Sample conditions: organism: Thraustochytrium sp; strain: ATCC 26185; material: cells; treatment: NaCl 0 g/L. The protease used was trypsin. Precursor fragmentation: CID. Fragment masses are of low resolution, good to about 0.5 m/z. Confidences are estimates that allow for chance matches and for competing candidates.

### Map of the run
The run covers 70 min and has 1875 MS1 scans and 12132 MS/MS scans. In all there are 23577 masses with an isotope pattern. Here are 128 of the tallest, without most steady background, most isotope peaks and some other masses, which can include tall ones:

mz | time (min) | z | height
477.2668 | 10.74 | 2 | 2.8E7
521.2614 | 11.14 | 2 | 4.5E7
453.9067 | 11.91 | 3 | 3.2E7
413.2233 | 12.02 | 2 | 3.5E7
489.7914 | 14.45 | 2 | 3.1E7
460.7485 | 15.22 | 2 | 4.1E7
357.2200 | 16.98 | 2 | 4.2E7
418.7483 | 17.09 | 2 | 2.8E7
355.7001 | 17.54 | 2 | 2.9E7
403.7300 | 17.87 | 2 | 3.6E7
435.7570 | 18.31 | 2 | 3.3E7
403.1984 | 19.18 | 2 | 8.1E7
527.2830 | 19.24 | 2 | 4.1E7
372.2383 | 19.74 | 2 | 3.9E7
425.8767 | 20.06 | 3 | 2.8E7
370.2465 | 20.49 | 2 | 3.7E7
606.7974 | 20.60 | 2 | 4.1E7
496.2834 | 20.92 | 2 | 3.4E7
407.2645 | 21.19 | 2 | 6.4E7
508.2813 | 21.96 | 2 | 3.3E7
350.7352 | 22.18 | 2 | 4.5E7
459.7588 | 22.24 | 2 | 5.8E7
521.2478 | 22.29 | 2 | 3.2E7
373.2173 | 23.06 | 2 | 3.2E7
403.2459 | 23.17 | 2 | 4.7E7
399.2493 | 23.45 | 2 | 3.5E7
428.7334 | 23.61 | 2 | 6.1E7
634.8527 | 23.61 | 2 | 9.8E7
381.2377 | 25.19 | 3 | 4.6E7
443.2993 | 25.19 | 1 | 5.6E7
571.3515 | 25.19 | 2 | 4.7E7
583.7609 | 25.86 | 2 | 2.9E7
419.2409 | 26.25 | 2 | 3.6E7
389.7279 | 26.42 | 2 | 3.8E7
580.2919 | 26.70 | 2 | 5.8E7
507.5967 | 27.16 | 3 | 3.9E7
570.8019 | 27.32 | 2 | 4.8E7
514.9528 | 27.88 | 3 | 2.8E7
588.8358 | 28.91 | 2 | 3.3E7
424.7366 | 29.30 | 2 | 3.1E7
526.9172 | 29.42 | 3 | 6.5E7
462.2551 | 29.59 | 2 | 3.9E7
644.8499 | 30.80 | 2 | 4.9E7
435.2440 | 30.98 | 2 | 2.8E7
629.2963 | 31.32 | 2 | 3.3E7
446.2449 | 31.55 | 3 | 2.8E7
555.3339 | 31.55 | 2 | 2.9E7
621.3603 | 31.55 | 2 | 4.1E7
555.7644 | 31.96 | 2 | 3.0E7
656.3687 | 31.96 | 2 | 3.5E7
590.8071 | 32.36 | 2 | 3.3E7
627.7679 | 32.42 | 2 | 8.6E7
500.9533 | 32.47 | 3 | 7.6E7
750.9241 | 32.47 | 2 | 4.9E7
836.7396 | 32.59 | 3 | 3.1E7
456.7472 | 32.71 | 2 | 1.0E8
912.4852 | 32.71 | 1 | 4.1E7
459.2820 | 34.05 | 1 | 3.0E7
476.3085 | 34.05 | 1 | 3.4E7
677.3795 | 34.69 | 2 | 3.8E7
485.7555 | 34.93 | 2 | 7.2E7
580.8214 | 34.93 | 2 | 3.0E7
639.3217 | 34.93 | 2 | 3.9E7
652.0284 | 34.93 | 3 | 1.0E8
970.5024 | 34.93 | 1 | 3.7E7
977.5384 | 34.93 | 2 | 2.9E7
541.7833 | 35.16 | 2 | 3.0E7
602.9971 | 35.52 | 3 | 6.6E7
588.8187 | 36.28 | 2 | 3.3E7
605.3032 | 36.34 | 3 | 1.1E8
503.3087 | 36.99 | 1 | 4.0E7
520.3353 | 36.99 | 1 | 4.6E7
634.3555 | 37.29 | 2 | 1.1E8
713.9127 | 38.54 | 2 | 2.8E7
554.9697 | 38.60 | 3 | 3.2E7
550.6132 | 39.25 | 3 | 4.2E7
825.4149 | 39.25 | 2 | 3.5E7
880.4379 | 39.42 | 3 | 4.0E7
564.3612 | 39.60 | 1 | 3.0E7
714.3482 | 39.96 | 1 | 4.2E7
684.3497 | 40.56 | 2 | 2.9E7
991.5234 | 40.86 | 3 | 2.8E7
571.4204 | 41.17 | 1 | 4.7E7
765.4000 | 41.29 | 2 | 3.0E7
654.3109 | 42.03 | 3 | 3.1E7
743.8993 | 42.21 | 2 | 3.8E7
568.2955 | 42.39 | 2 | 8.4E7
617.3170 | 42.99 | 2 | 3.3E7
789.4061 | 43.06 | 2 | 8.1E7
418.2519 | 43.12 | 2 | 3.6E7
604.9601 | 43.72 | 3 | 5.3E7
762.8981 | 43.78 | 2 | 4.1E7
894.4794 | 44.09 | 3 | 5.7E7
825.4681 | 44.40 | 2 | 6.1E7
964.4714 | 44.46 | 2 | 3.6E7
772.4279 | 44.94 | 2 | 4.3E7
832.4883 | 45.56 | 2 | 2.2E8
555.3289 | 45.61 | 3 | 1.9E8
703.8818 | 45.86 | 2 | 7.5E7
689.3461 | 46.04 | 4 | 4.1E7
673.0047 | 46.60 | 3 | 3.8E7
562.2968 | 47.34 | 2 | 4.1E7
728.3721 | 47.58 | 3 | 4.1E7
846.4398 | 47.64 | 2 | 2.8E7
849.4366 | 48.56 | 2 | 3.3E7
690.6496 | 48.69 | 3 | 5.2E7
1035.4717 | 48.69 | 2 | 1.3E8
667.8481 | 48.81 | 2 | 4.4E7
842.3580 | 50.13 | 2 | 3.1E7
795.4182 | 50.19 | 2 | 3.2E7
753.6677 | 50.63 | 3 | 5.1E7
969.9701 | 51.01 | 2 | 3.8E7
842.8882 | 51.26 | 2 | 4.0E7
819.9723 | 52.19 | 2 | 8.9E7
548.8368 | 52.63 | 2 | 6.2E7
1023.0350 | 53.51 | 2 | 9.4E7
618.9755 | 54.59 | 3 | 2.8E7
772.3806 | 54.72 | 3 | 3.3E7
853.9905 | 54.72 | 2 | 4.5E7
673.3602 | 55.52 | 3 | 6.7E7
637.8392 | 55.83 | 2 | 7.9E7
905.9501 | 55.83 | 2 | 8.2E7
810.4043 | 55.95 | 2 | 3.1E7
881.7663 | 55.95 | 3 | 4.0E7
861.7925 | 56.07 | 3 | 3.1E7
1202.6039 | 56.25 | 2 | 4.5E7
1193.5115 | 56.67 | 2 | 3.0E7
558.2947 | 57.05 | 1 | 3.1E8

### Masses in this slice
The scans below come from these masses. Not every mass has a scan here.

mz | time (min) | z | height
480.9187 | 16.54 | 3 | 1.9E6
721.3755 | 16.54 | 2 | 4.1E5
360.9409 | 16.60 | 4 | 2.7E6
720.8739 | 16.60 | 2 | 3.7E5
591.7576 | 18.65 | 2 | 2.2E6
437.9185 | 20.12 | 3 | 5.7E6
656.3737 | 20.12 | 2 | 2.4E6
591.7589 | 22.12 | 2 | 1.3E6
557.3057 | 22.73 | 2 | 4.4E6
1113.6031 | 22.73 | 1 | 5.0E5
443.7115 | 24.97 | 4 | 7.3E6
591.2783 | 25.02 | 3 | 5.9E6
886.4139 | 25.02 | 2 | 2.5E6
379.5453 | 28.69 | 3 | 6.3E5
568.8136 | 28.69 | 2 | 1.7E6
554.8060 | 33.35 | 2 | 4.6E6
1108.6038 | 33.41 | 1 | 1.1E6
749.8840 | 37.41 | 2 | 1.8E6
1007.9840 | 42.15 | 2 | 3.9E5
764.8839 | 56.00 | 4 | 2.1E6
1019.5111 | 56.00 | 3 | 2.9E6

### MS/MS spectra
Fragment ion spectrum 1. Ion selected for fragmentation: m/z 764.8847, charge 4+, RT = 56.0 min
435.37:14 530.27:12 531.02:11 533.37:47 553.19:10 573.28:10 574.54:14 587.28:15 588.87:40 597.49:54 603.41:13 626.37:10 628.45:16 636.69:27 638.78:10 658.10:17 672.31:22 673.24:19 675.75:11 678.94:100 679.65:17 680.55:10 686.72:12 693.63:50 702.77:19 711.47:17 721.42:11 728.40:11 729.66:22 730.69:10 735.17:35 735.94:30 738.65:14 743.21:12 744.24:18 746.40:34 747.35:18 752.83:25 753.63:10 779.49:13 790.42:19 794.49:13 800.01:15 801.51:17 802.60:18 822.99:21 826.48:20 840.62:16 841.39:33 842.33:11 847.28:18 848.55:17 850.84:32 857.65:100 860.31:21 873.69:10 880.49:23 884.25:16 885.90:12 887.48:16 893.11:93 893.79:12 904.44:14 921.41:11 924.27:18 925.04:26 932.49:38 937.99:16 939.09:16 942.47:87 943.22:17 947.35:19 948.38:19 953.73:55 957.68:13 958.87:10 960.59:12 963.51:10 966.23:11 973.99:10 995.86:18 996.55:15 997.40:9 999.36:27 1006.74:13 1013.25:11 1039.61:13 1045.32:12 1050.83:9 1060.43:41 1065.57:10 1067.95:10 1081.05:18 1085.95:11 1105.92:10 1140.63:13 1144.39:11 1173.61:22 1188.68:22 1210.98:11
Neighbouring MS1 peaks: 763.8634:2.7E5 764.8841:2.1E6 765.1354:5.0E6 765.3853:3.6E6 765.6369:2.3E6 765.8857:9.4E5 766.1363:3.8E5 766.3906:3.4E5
Possible sequences: {"KVVTDADMEAIVADEIYQPEHVWELR": 0.99}
Assignments: y4 at 603.41, y8 at 1065.57, y8 2+ at 533.37, y10 2+ at 678.94, y13 2+ at 857.65, y14 2+ at 893.11, y15 2+ at 942.47, b8 at 860.31, b10 at 1060.43, b11 at 1173.61, b15 2+ at 794.49, b16 2+ at 850.84, b17 2+ at 932.49, b18 2+ at 996.55, b19 2+ at 1045.32

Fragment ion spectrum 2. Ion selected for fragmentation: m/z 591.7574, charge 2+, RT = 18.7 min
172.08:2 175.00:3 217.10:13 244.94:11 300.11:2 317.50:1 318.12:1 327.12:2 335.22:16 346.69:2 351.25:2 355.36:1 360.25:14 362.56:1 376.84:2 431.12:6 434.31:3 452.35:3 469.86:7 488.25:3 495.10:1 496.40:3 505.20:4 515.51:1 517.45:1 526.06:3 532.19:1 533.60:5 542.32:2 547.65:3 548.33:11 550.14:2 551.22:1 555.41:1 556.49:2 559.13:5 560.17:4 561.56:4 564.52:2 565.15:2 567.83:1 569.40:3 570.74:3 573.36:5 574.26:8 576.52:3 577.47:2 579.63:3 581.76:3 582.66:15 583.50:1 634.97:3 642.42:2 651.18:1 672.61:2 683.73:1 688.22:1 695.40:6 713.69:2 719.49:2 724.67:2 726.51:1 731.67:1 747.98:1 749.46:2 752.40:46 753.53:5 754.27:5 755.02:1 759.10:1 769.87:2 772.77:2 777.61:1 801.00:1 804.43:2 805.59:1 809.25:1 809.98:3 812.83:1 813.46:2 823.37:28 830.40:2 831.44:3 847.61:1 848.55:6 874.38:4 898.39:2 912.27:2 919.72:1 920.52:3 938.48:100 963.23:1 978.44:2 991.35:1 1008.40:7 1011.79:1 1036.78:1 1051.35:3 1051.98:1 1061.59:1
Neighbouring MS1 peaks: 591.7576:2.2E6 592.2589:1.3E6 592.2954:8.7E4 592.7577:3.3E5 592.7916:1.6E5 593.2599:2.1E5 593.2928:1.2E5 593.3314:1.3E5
Possible sequences: {"MIDAGM[Oxidation]NVC[Carbamidomethyl]R": 0.99}
Assignments: y2 at 335.22, y3 at 434.31, y4 at 548.33, y5 at 695.40, y6 at 752.40, y7 at 823.37, y8 at 938.48, y8 2+ at 469.86, b3 at 360.25, b4 at 431.12, b5 at 488.25, b8 at 848.55, b9 at 1008.40, y8-H2O at 920.52, b8-H2O at 830.40, b8-NH3 at 831.44, a2 at 217.10, precursor-H2O 2+ at 582.66, y6 M+1 at 753.53

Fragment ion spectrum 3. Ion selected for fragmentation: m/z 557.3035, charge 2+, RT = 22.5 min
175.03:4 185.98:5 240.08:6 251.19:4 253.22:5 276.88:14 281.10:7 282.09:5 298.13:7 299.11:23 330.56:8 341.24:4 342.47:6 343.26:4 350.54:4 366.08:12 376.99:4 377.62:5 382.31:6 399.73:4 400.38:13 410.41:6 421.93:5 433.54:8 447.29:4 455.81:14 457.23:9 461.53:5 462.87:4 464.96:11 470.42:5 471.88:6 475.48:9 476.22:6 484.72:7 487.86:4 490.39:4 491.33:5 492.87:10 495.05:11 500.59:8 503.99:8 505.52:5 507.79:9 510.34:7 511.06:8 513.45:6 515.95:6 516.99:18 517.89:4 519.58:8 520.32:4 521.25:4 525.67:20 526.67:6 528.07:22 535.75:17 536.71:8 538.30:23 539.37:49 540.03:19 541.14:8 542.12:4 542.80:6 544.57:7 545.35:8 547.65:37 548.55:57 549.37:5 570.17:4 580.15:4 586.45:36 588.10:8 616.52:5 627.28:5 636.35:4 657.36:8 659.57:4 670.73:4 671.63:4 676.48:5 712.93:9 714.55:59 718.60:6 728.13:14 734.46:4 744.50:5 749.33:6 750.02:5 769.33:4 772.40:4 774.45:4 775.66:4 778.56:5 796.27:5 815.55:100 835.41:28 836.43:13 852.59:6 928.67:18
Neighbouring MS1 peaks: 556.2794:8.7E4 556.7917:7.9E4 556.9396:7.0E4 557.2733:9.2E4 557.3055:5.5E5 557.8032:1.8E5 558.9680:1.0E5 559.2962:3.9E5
Possible sequences: {"NALTGAPLGGSR": 0.99}
Assignments: y6 at 586.45, y8 at 714.55, y9 at 815.55, y10 at 928.67, y10 2+ at 464.96, b3 at 299.11, b4 at 400.38, b5 at 457.23, b10 at 852.59, b4-H2O at 382.31, b6-H2O at 510.34, b9-NH3 at 778.56, b10-NH3 at 835.41, precursor-H2O 2+ at 548.55, b10-NH3 M+1 at 836.43

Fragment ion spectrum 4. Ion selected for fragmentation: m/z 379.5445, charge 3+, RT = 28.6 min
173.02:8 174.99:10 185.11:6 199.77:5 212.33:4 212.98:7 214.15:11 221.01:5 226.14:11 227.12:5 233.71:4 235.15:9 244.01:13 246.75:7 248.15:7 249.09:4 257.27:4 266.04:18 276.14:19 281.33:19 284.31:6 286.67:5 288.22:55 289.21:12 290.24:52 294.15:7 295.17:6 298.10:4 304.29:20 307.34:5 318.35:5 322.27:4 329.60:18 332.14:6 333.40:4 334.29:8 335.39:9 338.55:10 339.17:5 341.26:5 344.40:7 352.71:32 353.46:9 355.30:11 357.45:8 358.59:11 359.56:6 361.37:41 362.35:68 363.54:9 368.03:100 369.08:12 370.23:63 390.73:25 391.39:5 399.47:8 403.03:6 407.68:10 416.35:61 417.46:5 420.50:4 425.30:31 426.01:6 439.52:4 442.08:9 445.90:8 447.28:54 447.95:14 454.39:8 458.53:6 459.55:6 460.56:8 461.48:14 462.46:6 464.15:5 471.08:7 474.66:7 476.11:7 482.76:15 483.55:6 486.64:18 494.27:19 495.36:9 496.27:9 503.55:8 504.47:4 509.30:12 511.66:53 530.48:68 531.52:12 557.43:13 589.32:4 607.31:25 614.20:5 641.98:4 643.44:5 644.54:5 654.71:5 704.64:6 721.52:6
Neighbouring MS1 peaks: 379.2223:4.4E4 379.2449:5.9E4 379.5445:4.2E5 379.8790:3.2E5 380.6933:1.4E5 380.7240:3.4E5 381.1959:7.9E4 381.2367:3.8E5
Possible sequences: {"N[Deamidated]GAHILNQLR": 0.95}
Assignments: y2 at 288.22, y3 at 416.35, y4 at 530.48, y5 at 643.44, y7 2+ at 447.28, y8 2+ at 482.76, y9 2+ at 511.66, b2 at 173.02, b5 at 494.27, b6 at 607.31, b6 2+ at 304.29, b7 2+ at 361.37, b8 2+ at 425.30, b3-H2O at 226.14, y3 M+1 at 417.46, y4 M+1 at 531.52

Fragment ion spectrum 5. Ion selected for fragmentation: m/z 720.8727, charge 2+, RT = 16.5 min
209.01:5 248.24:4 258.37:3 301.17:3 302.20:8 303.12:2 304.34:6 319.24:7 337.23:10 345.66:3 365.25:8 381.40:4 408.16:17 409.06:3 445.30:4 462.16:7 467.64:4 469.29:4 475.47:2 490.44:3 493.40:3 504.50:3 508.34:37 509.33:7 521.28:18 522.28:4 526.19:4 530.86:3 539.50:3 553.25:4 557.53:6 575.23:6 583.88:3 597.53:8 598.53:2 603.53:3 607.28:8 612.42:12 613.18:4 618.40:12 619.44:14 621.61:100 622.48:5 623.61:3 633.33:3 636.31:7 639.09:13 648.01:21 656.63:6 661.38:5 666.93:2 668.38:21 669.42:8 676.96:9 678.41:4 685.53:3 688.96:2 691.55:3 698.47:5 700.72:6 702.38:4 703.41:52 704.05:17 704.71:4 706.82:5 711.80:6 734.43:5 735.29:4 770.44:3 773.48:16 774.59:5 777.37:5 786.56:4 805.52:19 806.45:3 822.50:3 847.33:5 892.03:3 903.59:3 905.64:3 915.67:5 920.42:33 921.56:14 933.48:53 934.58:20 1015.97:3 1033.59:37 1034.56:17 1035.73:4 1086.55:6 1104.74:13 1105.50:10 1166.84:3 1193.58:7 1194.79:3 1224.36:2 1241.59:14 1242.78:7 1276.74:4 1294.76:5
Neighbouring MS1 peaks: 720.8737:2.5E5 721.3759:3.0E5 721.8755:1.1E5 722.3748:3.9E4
Possible sequences: {"AQHALFHQPYTK": 0.99}
Assignments: y2 at 248.24, y4 at 508.34, y5 at 636.31, y6 at 773.48, y7 at 920.42, y8 at 1033.59, y9 at 1104.74, y10 at 1241.59, y10 2+ at 621.61, b3 at 337.23, b4 at 408.16, b5 at 521.28, b6 at 668.38, b7 at 805.52, b8 at 933.48, b10 at 1193.58, b10 2+ at 597.53, b11 at 1294.76, b11 2+ at 648.01, y5-H2O at 618.40, y5-NH3 at 619.44, y9-H2O at 1086.55, y10-H2O 2+ at 612.42, b3-H2O at 319.24, b11-H2O at 1276.74, a5 at 493.40, b4 M+1 at 409.06, y4 M+1 at 509.33, b5 M+1 at 522.28, b6 M+1 at 669.42, y6 M+1 at 774.59, b7 M+1 at 806.45, y7 M+1 at 921.56, b8 M+1 at 934.58, y8 M+1 at 1034.56, y10 M+1 at 1242.78

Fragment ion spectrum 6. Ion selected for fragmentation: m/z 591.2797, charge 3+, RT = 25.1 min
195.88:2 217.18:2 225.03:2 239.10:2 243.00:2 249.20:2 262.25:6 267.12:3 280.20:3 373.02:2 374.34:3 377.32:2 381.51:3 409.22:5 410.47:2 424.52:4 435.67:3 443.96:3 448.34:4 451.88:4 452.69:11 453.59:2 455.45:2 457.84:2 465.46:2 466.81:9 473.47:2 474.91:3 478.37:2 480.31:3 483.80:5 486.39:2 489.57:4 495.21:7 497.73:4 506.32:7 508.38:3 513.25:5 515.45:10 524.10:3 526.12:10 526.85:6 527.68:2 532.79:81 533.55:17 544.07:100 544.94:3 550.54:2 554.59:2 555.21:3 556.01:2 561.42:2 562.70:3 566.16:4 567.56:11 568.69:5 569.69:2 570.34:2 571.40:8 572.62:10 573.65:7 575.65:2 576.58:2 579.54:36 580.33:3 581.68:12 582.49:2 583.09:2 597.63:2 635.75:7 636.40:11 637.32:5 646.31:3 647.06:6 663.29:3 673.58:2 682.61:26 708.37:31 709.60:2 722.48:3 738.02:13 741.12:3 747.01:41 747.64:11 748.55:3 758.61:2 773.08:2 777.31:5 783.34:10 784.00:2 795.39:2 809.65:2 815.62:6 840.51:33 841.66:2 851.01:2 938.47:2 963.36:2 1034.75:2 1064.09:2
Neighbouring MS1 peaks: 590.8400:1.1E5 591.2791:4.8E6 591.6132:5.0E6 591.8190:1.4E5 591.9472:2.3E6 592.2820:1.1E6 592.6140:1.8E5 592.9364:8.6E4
Possible sequences: {"AAHEALDSHGFGMSSVR": 0.99}
Assignments: y4 at 448.34, y5 at 579.54, y6 at 636.40, y7 at 783.34, y8 at 840.51, y10 2+ at 532.79, y12 2+ at 647.06, y13 2+ at 682.61, y14 2+ at 747.01, y15 2+ at 815.62, y15 3+ at 544.07, b3 at 280.20, b4 at 409.22, b5 at 480.31, b7 at 708.37, b8 at 795.39, b9 2+ at 466.81, y14-H2O 2+ at 738.02, b3-H2O at 262.25, y11-H2O 2+ or y11-NH3 2+ at 581.68, y6 M+1 at 637.32, y8 M+1 at 841.66

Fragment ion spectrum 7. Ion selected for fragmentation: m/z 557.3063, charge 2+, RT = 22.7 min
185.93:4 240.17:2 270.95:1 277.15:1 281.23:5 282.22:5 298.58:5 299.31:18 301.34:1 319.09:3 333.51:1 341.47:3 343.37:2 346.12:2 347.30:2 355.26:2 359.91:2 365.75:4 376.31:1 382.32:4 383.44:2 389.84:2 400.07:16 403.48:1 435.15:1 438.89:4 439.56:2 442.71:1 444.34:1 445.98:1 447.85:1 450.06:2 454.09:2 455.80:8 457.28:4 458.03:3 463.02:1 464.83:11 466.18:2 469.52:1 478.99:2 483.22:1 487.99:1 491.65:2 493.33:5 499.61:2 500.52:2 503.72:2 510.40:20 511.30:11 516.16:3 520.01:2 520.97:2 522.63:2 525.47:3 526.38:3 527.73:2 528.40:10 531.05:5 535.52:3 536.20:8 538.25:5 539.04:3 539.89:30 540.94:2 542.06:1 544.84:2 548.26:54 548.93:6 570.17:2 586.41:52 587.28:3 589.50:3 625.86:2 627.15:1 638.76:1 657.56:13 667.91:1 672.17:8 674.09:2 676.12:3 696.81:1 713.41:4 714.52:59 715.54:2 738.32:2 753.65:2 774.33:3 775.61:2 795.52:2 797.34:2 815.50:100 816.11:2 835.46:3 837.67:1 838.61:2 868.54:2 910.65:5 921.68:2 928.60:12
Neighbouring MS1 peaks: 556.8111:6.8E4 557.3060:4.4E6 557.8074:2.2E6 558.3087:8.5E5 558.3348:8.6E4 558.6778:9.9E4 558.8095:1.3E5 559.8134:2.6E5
The same precursor as scan 3 and at about the same time. Shared peaks include that scan's b3, b5, y6, y8, y9, y10 and y10 2+.
Possible sequences: {"NALTGAPLGGSR": 0.99}
Assignments: y6 at 586.41, y7 at 657.56, y8 at 714.52, y9 at 815.50, y10 at 928.60, y10 2+ at 464.83, b3 at 299.31, b5 at 457.28, b6 at 528.40, y10-H2O at 910.65, b3-H2O at 281.23, b4-H2O at 382.32, b6-H2O at 510.40, b10-NH3 at 835.46, precursor-H2O 2+ at 548.26, b4-H2O M+1 at 383.44, y6 M+1 at 587.28, y8 M+1 at 715.54

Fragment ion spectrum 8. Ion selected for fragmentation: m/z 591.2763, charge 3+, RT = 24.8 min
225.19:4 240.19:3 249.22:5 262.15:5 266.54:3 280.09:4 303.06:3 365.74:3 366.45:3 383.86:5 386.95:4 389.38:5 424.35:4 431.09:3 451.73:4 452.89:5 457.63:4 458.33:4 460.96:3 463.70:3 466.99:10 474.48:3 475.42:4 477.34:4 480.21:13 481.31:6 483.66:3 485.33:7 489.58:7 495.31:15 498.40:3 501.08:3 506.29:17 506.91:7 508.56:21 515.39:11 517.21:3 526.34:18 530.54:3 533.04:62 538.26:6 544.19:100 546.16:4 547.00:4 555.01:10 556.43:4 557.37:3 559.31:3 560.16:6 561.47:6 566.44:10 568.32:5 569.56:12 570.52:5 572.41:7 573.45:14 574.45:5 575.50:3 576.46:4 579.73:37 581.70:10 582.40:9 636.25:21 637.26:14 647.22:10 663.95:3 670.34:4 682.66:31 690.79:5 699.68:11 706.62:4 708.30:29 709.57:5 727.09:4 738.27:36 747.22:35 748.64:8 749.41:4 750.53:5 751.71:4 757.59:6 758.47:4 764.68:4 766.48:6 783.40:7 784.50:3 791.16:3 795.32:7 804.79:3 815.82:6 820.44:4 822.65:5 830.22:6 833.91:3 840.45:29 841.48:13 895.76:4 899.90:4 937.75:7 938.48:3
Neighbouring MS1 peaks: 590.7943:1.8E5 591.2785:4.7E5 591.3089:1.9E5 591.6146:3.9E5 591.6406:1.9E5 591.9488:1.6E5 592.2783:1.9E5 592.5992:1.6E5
The same precursor as scan 6 and at about the same time. Recurring here: that scan's y6, y7, y8, y10 2+, y12 2+, y13 2+, y14 2+ and y15 3+.
Possible sequences: {"AAHEALDSHGFGMSSVR": 0.99}
Assignments: y6 at 636.25, y7 at 783.40, y8 at 840.45, y10 2+ at 533.04, y12 2+ at 647.22, y13 2+ at 682.66, y14 2+ at 747.22, y15 3+ at 544.19, b3 at 280.09, b5 at 480.21, b7 at 708.30, b8 at 795.32, b9 2+ at 466.99, b10 2+ at 495.31, b5 M+1 at 481.31, y7 M+1 at 784.50, y8 M+1 at 841.48

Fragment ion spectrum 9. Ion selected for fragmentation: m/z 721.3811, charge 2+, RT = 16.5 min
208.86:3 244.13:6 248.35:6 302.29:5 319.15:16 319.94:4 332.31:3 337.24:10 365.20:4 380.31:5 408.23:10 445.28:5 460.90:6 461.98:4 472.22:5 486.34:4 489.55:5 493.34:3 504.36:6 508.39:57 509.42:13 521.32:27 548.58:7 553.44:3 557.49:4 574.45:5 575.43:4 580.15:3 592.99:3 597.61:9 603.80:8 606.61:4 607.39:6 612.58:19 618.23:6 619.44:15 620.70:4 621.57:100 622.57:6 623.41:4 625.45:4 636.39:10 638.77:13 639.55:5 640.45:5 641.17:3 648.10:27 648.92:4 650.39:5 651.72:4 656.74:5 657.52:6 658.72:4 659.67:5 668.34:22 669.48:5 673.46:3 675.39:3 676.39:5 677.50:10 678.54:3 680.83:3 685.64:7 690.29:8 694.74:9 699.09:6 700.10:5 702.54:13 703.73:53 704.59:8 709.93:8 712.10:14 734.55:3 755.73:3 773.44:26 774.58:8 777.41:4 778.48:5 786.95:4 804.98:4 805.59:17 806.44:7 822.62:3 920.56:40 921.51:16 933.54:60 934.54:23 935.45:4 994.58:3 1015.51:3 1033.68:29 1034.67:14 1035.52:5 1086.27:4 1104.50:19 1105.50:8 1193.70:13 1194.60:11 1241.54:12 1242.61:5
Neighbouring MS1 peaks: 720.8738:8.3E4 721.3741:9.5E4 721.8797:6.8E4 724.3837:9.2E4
Possible sequences: {"AQHALFHQPYTK via the M+1 peak": 0.99}
Assignments: y2 at 248.35, y4 at 508.39, y5 at 636.39, y6 at 773.44, y7 at 920.56, y8 at 1033.68, y9 at 1104.50, y10 2+ at 621.57, b3 at 337.24, b4 at 408.23, b5 at 521.32, b6 at 668.34, b7 at 805.59, b8 at 933.54, b10 at 1193.70, b10 2+ at 597.61, b11 2+ at 648.10, y5-NH3 at 619.44, y8-H2O at 1015.51, y10-H2O 2+ at 612.58, b3-H2O at 319.15, b5-NH3 at 504.36, b6-H2O at 650.39, a4 at 380.31, a5 at 493.34, a6 at 640.45, precursor-H2O 2+ at 712.10, y4 M+1 at 509.42, b6 M+1 at 669.48, y6 M+1 at 774.58, b7 M+1 at 806.44, y7 M+1 at 921.51, b8 M+1 at 934.54, y8 M+1 at 1034.67, y9 M+1 at 1105.50, b10 M+1 at 1194.60

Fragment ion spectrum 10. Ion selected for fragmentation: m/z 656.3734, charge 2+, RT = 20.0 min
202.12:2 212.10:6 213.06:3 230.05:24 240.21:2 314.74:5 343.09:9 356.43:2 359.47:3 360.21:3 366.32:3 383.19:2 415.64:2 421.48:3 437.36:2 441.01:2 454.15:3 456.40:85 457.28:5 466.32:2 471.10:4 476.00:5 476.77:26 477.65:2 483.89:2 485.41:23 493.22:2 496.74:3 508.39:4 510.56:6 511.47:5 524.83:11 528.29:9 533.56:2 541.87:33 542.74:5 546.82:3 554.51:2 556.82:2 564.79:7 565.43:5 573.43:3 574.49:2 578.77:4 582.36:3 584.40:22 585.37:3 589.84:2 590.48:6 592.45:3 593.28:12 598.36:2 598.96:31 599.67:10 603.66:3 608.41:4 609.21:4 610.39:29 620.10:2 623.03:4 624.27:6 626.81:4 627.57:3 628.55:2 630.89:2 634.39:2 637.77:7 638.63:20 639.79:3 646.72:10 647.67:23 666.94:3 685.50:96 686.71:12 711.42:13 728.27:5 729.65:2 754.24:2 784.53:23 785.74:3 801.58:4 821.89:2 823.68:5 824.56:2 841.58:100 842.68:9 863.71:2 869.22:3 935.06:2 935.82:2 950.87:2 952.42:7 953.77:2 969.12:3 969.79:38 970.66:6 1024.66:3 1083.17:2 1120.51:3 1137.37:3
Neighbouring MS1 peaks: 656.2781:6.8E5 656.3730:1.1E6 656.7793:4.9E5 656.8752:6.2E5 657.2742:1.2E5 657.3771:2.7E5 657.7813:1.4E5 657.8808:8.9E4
Possible sequences: {"DNIQGVTKPAIR": 0.99}
Assignments: y4 at 456.40, y5 at 584.40, y6 at 685.50, y7 at 784.53, y8 at 841.58, y9 at 969.79, y9 2+ at 485.41, y10 2+ at 541.87, y11 2+ at 598.96, b2 at 230.05, b3 at 343.09, b5 at 528.29, b10 at 1024.66, b2-H2O at 212.10, b4-NH3 at 454.15, b6-NH3 at 610.39, b7-NH3 at 711.42, a2 at 202.12, precursor-H2O 2+ at 647.67, y4 M+1 at 457.28, y5 M+1 at 585.37, y8 M+1 at 842.68, y9 M+1 at 970.66

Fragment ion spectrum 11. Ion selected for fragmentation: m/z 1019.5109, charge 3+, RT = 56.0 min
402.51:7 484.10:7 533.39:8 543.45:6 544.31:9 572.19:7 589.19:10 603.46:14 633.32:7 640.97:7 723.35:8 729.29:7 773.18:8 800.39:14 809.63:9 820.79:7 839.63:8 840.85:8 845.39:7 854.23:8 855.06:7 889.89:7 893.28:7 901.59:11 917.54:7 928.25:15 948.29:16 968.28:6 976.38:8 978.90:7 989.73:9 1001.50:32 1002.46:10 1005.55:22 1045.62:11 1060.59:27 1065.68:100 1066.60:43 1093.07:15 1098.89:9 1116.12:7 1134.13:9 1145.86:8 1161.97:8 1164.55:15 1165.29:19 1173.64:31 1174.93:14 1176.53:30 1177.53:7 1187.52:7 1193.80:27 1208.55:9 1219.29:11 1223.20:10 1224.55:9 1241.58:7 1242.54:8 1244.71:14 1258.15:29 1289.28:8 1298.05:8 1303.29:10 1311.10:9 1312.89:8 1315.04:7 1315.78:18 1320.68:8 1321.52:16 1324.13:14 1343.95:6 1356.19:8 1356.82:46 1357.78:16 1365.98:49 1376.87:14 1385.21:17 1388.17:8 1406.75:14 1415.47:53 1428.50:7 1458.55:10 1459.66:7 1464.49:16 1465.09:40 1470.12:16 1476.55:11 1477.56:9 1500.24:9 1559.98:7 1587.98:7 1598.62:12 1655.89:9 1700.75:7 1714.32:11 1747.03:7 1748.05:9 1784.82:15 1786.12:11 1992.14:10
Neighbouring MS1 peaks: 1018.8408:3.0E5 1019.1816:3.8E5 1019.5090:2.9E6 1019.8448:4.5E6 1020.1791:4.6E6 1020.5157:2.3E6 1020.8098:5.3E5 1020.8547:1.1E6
The same neutral mass as scan 1, at another charge and at about the same time. Shared peaks include scan 1's b10, b11, y4, y8, y8 2+ and y14 2+.
Possible sequences: {"KVVTDADMEAIVADEIYQPEHVWELR": 0.99}
Assignments: y4 at 603.46, y6 at 839.63, y8 at 1065.68, y8 2+ at 533.39, y9 at 1193.80, y10 at 1356.82, y13 3+ at 572.19, y14 at 1784.82, y14 2+ at 893.28, y19 2+ at 1164.55, y23 2+ at 1365.98, y24 2+ at 1415.47, y25 2+ at 1465.09, b5 at 543.45, b9 at 989.73, b10 at 1060.59, b11 at 1173.64, b13 at 1343.95, b15 at 1587.98, b18 at 1992.14, b23 2+ at 1320.68, b24 2+ at 1385.21, y8 M+1 at 1066.60, y10 M+1 at 1357.78

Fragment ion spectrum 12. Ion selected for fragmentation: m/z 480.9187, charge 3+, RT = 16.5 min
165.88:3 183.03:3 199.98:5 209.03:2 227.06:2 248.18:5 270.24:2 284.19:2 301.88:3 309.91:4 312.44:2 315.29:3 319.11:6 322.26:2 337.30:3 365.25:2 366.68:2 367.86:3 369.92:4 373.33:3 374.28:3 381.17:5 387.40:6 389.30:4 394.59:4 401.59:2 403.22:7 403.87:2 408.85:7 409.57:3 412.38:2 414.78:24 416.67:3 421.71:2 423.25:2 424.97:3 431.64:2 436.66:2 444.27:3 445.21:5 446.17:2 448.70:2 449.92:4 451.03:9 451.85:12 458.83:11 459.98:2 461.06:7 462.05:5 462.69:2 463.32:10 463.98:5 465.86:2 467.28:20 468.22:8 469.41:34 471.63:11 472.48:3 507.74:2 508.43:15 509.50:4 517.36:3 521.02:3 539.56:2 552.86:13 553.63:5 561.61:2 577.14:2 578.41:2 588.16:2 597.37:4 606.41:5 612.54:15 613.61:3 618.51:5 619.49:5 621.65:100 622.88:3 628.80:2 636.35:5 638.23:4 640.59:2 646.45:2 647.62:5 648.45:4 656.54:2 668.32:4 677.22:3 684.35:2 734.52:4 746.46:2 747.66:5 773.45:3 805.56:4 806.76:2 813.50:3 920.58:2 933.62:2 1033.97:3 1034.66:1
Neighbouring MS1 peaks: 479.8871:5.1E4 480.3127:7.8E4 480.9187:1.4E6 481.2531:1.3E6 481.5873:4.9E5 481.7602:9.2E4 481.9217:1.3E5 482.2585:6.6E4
The same neutral mass as scan 5, in a different charge state and at about the same time. Shared peaks include that scan's b3, b6, y2, y5, y6 and y10 2+.
Possible sequences: {"AQHALFHQPYTK": 0.99}
Assignments: y2 at 248.18, y5 at 636.35, y6 at 773.45, y8 2+ at 517.36, y9 2+ at 552.86, y10 2+ at 621.65, y10 3+ at 414.78, b2 at 199.98, b3 at 337.30, b6 at 668.32, b8 2+ at 467.28, y10-H2O 2+ at 612.54, y7-H2O 2+ or y11-NH3 3+ at 451.85, y4 or y8-H2O 2+ at 508.43

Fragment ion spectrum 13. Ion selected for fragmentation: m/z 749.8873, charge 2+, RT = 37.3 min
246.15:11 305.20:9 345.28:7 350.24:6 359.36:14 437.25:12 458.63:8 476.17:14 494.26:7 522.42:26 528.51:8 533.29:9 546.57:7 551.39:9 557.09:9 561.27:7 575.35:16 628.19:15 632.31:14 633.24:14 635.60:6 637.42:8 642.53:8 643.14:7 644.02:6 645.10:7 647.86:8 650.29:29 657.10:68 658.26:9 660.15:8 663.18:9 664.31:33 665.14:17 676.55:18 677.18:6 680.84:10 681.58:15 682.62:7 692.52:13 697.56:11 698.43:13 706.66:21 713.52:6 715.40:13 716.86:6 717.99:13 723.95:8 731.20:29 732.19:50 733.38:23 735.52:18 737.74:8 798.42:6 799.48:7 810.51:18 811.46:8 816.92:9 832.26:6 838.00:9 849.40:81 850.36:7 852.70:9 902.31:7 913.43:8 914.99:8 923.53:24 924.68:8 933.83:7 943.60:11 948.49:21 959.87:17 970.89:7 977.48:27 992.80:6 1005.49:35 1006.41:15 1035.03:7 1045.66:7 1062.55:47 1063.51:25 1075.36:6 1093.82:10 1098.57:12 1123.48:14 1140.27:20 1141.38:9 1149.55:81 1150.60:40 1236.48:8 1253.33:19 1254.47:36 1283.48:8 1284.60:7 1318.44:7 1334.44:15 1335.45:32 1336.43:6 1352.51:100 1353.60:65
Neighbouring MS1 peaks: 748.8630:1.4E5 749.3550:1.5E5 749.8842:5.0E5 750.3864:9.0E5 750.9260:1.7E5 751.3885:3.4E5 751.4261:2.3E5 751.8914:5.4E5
Possible sequences: {"DAYSGGVNNVYLVK": 0.99}
Assignments: y2 at 246.15, y3 at 359.36, y4 at 522.42, y6 at 735.52, y7 at 849.40, y8 at 948.49, y9 at 1005.49, y10 at 1062.55, y11 at 1149.55, y11 2+ at 575.35, y12 2+ at 657.10, y13 2+ at 692.52, b3 at 350.24, b4 at 437.25, b5 at 494.26, b6 at 551.39, b7 at 650.29, b10 at 977.48, b11 at 1140.27, b12 at 1253.33, b13 at 1352.51, y7-NH3 at 832.26, b5-H2O at 476.17, b7-H2O at 632.31, b11-NH3 at 1123.48, b12-NH3 at 1236.48, b13-H2O at 1334.44, y9 M+1 at 1006.41, y10 M+1 at 1063.51, b11 M+1 at 1141.38, y11 M+1 at 1150.60, b13 M+1 at 1353.60

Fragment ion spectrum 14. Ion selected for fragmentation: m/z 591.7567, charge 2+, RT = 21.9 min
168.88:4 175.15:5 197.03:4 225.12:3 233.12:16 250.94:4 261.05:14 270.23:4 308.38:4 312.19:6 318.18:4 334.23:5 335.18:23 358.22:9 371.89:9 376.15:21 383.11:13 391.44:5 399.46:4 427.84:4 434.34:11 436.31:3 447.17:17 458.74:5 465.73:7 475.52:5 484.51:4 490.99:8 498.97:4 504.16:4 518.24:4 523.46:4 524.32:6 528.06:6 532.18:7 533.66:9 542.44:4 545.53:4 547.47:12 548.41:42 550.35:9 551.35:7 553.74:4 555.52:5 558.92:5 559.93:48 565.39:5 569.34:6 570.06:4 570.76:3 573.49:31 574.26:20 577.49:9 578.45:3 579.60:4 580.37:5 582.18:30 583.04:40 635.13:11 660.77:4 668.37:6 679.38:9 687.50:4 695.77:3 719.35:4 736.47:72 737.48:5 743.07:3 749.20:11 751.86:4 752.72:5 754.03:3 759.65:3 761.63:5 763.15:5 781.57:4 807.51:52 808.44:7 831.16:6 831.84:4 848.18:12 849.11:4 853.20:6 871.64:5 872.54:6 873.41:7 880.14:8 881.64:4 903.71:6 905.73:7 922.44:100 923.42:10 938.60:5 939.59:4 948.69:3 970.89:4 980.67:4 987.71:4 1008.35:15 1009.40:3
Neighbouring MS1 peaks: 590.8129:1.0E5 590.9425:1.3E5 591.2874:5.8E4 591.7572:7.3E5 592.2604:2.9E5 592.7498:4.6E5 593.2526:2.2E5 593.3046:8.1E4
The same precursor as scan 2, but 3 min later. A modification may sit on another residue here, which would move the fragments between the two sites. Recurring here: that scan's b8, b9, y2, y3 and y4.
Possible sequences: {"M[Oxidation]IDAGMNVC[Carbamidomethyl]R": 0.99}
Assignments: y1 at 175.15, y2 at 335.18, y3 at 434.34, y4 at 548.41, y5 at 679.38, y6 at 736.47, y7 at 807.51, y8 at 922.44, b2 at 261.05, b3 at 376.15, b4 at 447.17, b5 at 504.16, b6 at 635.13, b7 at 749.20, b8 at 848.18, b9 at 1008.35, y6-NH3 at 719.35, b3-H2O at 358.22, a2 at 233.12, precursor-H2O 2+ at 583.04, y6 M+1 at 737.48, y7 M+1 at 808.44, b8 M+1 at 849.11, y8 M+1 at 923.42, b9 M+1 at 1009.40

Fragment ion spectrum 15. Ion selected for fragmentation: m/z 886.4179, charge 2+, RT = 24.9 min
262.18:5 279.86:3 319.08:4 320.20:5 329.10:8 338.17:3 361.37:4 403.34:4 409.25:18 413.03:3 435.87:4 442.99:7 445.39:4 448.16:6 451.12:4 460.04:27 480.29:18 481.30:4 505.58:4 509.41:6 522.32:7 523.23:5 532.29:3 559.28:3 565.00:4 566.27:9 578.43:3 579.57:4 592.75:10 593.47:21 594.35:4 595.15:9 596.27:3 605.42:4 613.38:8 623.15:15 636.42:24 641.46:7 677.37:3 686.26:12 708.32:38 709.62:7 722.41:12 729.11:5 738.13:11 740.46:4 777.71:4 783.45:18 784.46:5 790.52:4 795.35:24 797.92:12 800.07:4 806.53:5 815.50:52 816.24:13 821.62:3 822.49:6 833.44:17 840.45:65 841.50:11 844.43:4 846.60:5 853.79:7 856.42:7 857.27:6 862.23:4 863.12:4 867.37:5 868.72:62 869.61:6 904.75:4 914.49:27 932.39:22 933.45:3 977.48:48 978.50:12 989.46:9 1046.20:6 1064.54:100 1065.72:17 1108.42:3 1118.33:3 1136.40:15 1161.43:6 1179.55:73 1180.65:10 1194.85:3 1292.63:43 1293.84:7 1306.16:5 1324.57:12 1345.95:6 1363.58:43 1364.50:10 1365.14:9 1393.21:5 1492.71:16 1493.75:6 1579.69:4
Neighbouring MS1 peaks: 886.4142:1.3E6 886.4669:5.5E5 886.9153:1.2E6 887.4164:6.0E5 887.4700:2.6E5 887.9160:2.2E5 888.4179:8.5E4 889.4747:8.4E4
Same neutral mass as scan 6, at another charge and at about the same time. Recurring here: that scan's b5, b7, b8, y4, y6, y7, y8 and y15 2+.
Possible sequences: {"AAHEALDSHGFGMSSVR": 0.99}
Assignments: y3 at 361.37, y4 at 448.16, y6 at 636.42, y7 at 783.45, y8 at 840.45, y9 at 977.48, y10 at 1064.54, y11 at 1179.55, y12 at 1292.63, y13 at 1363.58, y14 at 1492.71, y15 2+ at 815.50, b4 at 409.25, b5 at 480.29, b6 at 593.47, b7 at 708.32, b8 at 795.35, b9 at 932.39, b10 at 989.46, b11 at 1136.40, b13 at 1324.57, y8-H2O at 822.49, b3-H2O at 262.18, b9-H2O at 914.49, b16-H2O at 1579.69, b5 M+1 at 481.30, b6 M+1 at 594.35, y7 M+1 at 784.46, y8 M+1 at 841.50, b9 M+1 at 933.45, y9 M+1 at 978.50, y10 M+1 at 1065.72, y11 M+1 at 1180.65, y13 M+1 at 1364.50, y14 M+1 at 1493.75

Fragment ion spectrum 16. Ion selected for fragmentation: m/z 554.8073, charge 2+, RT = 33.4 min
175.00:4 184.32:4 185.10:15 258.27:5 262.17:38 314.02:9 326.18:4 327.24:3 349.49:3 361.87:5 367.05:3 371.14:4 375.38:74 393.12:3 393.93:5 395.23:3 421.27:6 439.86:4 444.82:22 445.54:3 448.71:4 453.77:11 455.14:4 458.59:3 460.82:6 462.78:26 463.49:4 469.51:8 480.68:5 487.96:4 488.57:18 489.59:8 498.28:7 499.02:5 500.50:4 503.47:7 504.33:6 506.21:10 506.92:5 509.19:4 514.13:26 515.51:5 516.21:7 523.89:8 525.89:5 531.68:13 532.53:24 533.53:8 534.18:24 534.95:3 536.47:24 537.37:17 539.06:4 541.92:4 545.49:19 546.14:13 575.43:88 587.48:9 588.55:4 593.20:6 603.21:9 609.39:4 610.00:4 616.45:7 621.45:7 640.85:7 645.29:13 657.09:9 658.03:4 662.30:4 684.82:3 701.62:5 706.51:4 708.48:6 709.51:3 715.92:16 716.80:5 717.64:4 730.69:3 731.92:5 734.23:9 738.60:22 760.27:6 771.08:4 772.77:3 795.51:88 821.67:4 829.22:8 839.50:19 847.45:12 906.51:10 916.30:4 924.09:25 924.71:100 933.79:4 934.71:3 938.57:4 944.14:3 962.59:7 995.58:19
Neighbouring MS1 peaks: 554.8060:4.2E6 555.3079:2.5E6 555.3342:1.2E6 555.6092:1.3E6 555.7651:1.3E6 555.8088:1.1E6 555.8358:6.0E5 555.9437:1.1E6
Possible sequences: {"LAEGYSILSR": 0.99}
Assignments: y2 at 262.17, y3 at 375.38, y4 at 488.57, y5 at 575.43, y6 at 738.60, y7 at 795.51, y8 at 924.71, y8 2+ at 462.78, y9 at 995.58, b2 at 185.10, b3 at 314.02, b4 at 371.14, b5 at 534.18, b6 at 621.45, b8 at 847.45, b5-H2O at 516.21, b6-H2O at 603.21, y8-H2O or a9 at 906.51, precursor-H2O 2+ at 546.14, y4 M+1 at 489.59

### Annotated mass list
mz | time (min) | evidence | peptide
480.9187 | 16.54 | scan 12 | AQHALFHQPYTK
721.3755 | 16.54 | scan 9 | AQHALFHQPYTK via the M+1 peak
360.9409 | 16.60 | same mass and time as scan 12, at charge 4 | AQHALFHQPYTK
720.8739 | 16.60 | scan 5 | AQHALFHQPYTK
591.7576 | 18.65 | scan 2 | MIDAGM[Oxidation]NVC[Carbamidomethyl]R
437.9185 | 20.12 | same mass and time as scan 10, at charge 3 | DNIQGVTKPAIR
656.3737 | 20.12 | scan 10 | DNIQGVTKPAIR
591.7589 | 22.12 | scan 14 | M[Oxidation]IDAGMNVC[Carbamidomethyl]R
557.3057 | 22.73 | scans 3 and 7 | NALTGAPLGGSR
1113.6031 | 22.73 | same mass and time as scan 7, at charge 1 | NALTGAPLGGSR
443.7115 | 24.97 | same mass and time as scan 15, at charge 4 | AAHEALDSHGFGMSSVR
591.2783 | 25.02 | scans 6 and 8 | AAHEALDSHGFGMSSVR
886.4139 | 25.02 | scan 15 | AAHEALDSHGFGMSSVR
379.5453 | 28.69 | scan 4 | N[Deamidated]GAHILNQLR
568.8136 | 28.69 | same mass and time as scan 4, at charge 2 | N[Deamidated]GAHILNQLR
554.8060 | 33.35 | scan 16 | LAEGYSILSR
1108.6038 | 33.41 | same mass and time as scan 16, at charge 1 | LAEGYSILSR
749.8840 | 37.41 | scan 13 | DAYSGGVNNVYLVK
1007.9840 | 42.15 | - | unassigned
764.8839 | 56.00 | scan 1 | KVVTDADMEAIVADEIYQPEHVWELR
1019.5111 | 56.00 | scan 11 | KVVTDADMEAIVADEIYQPEHVWELR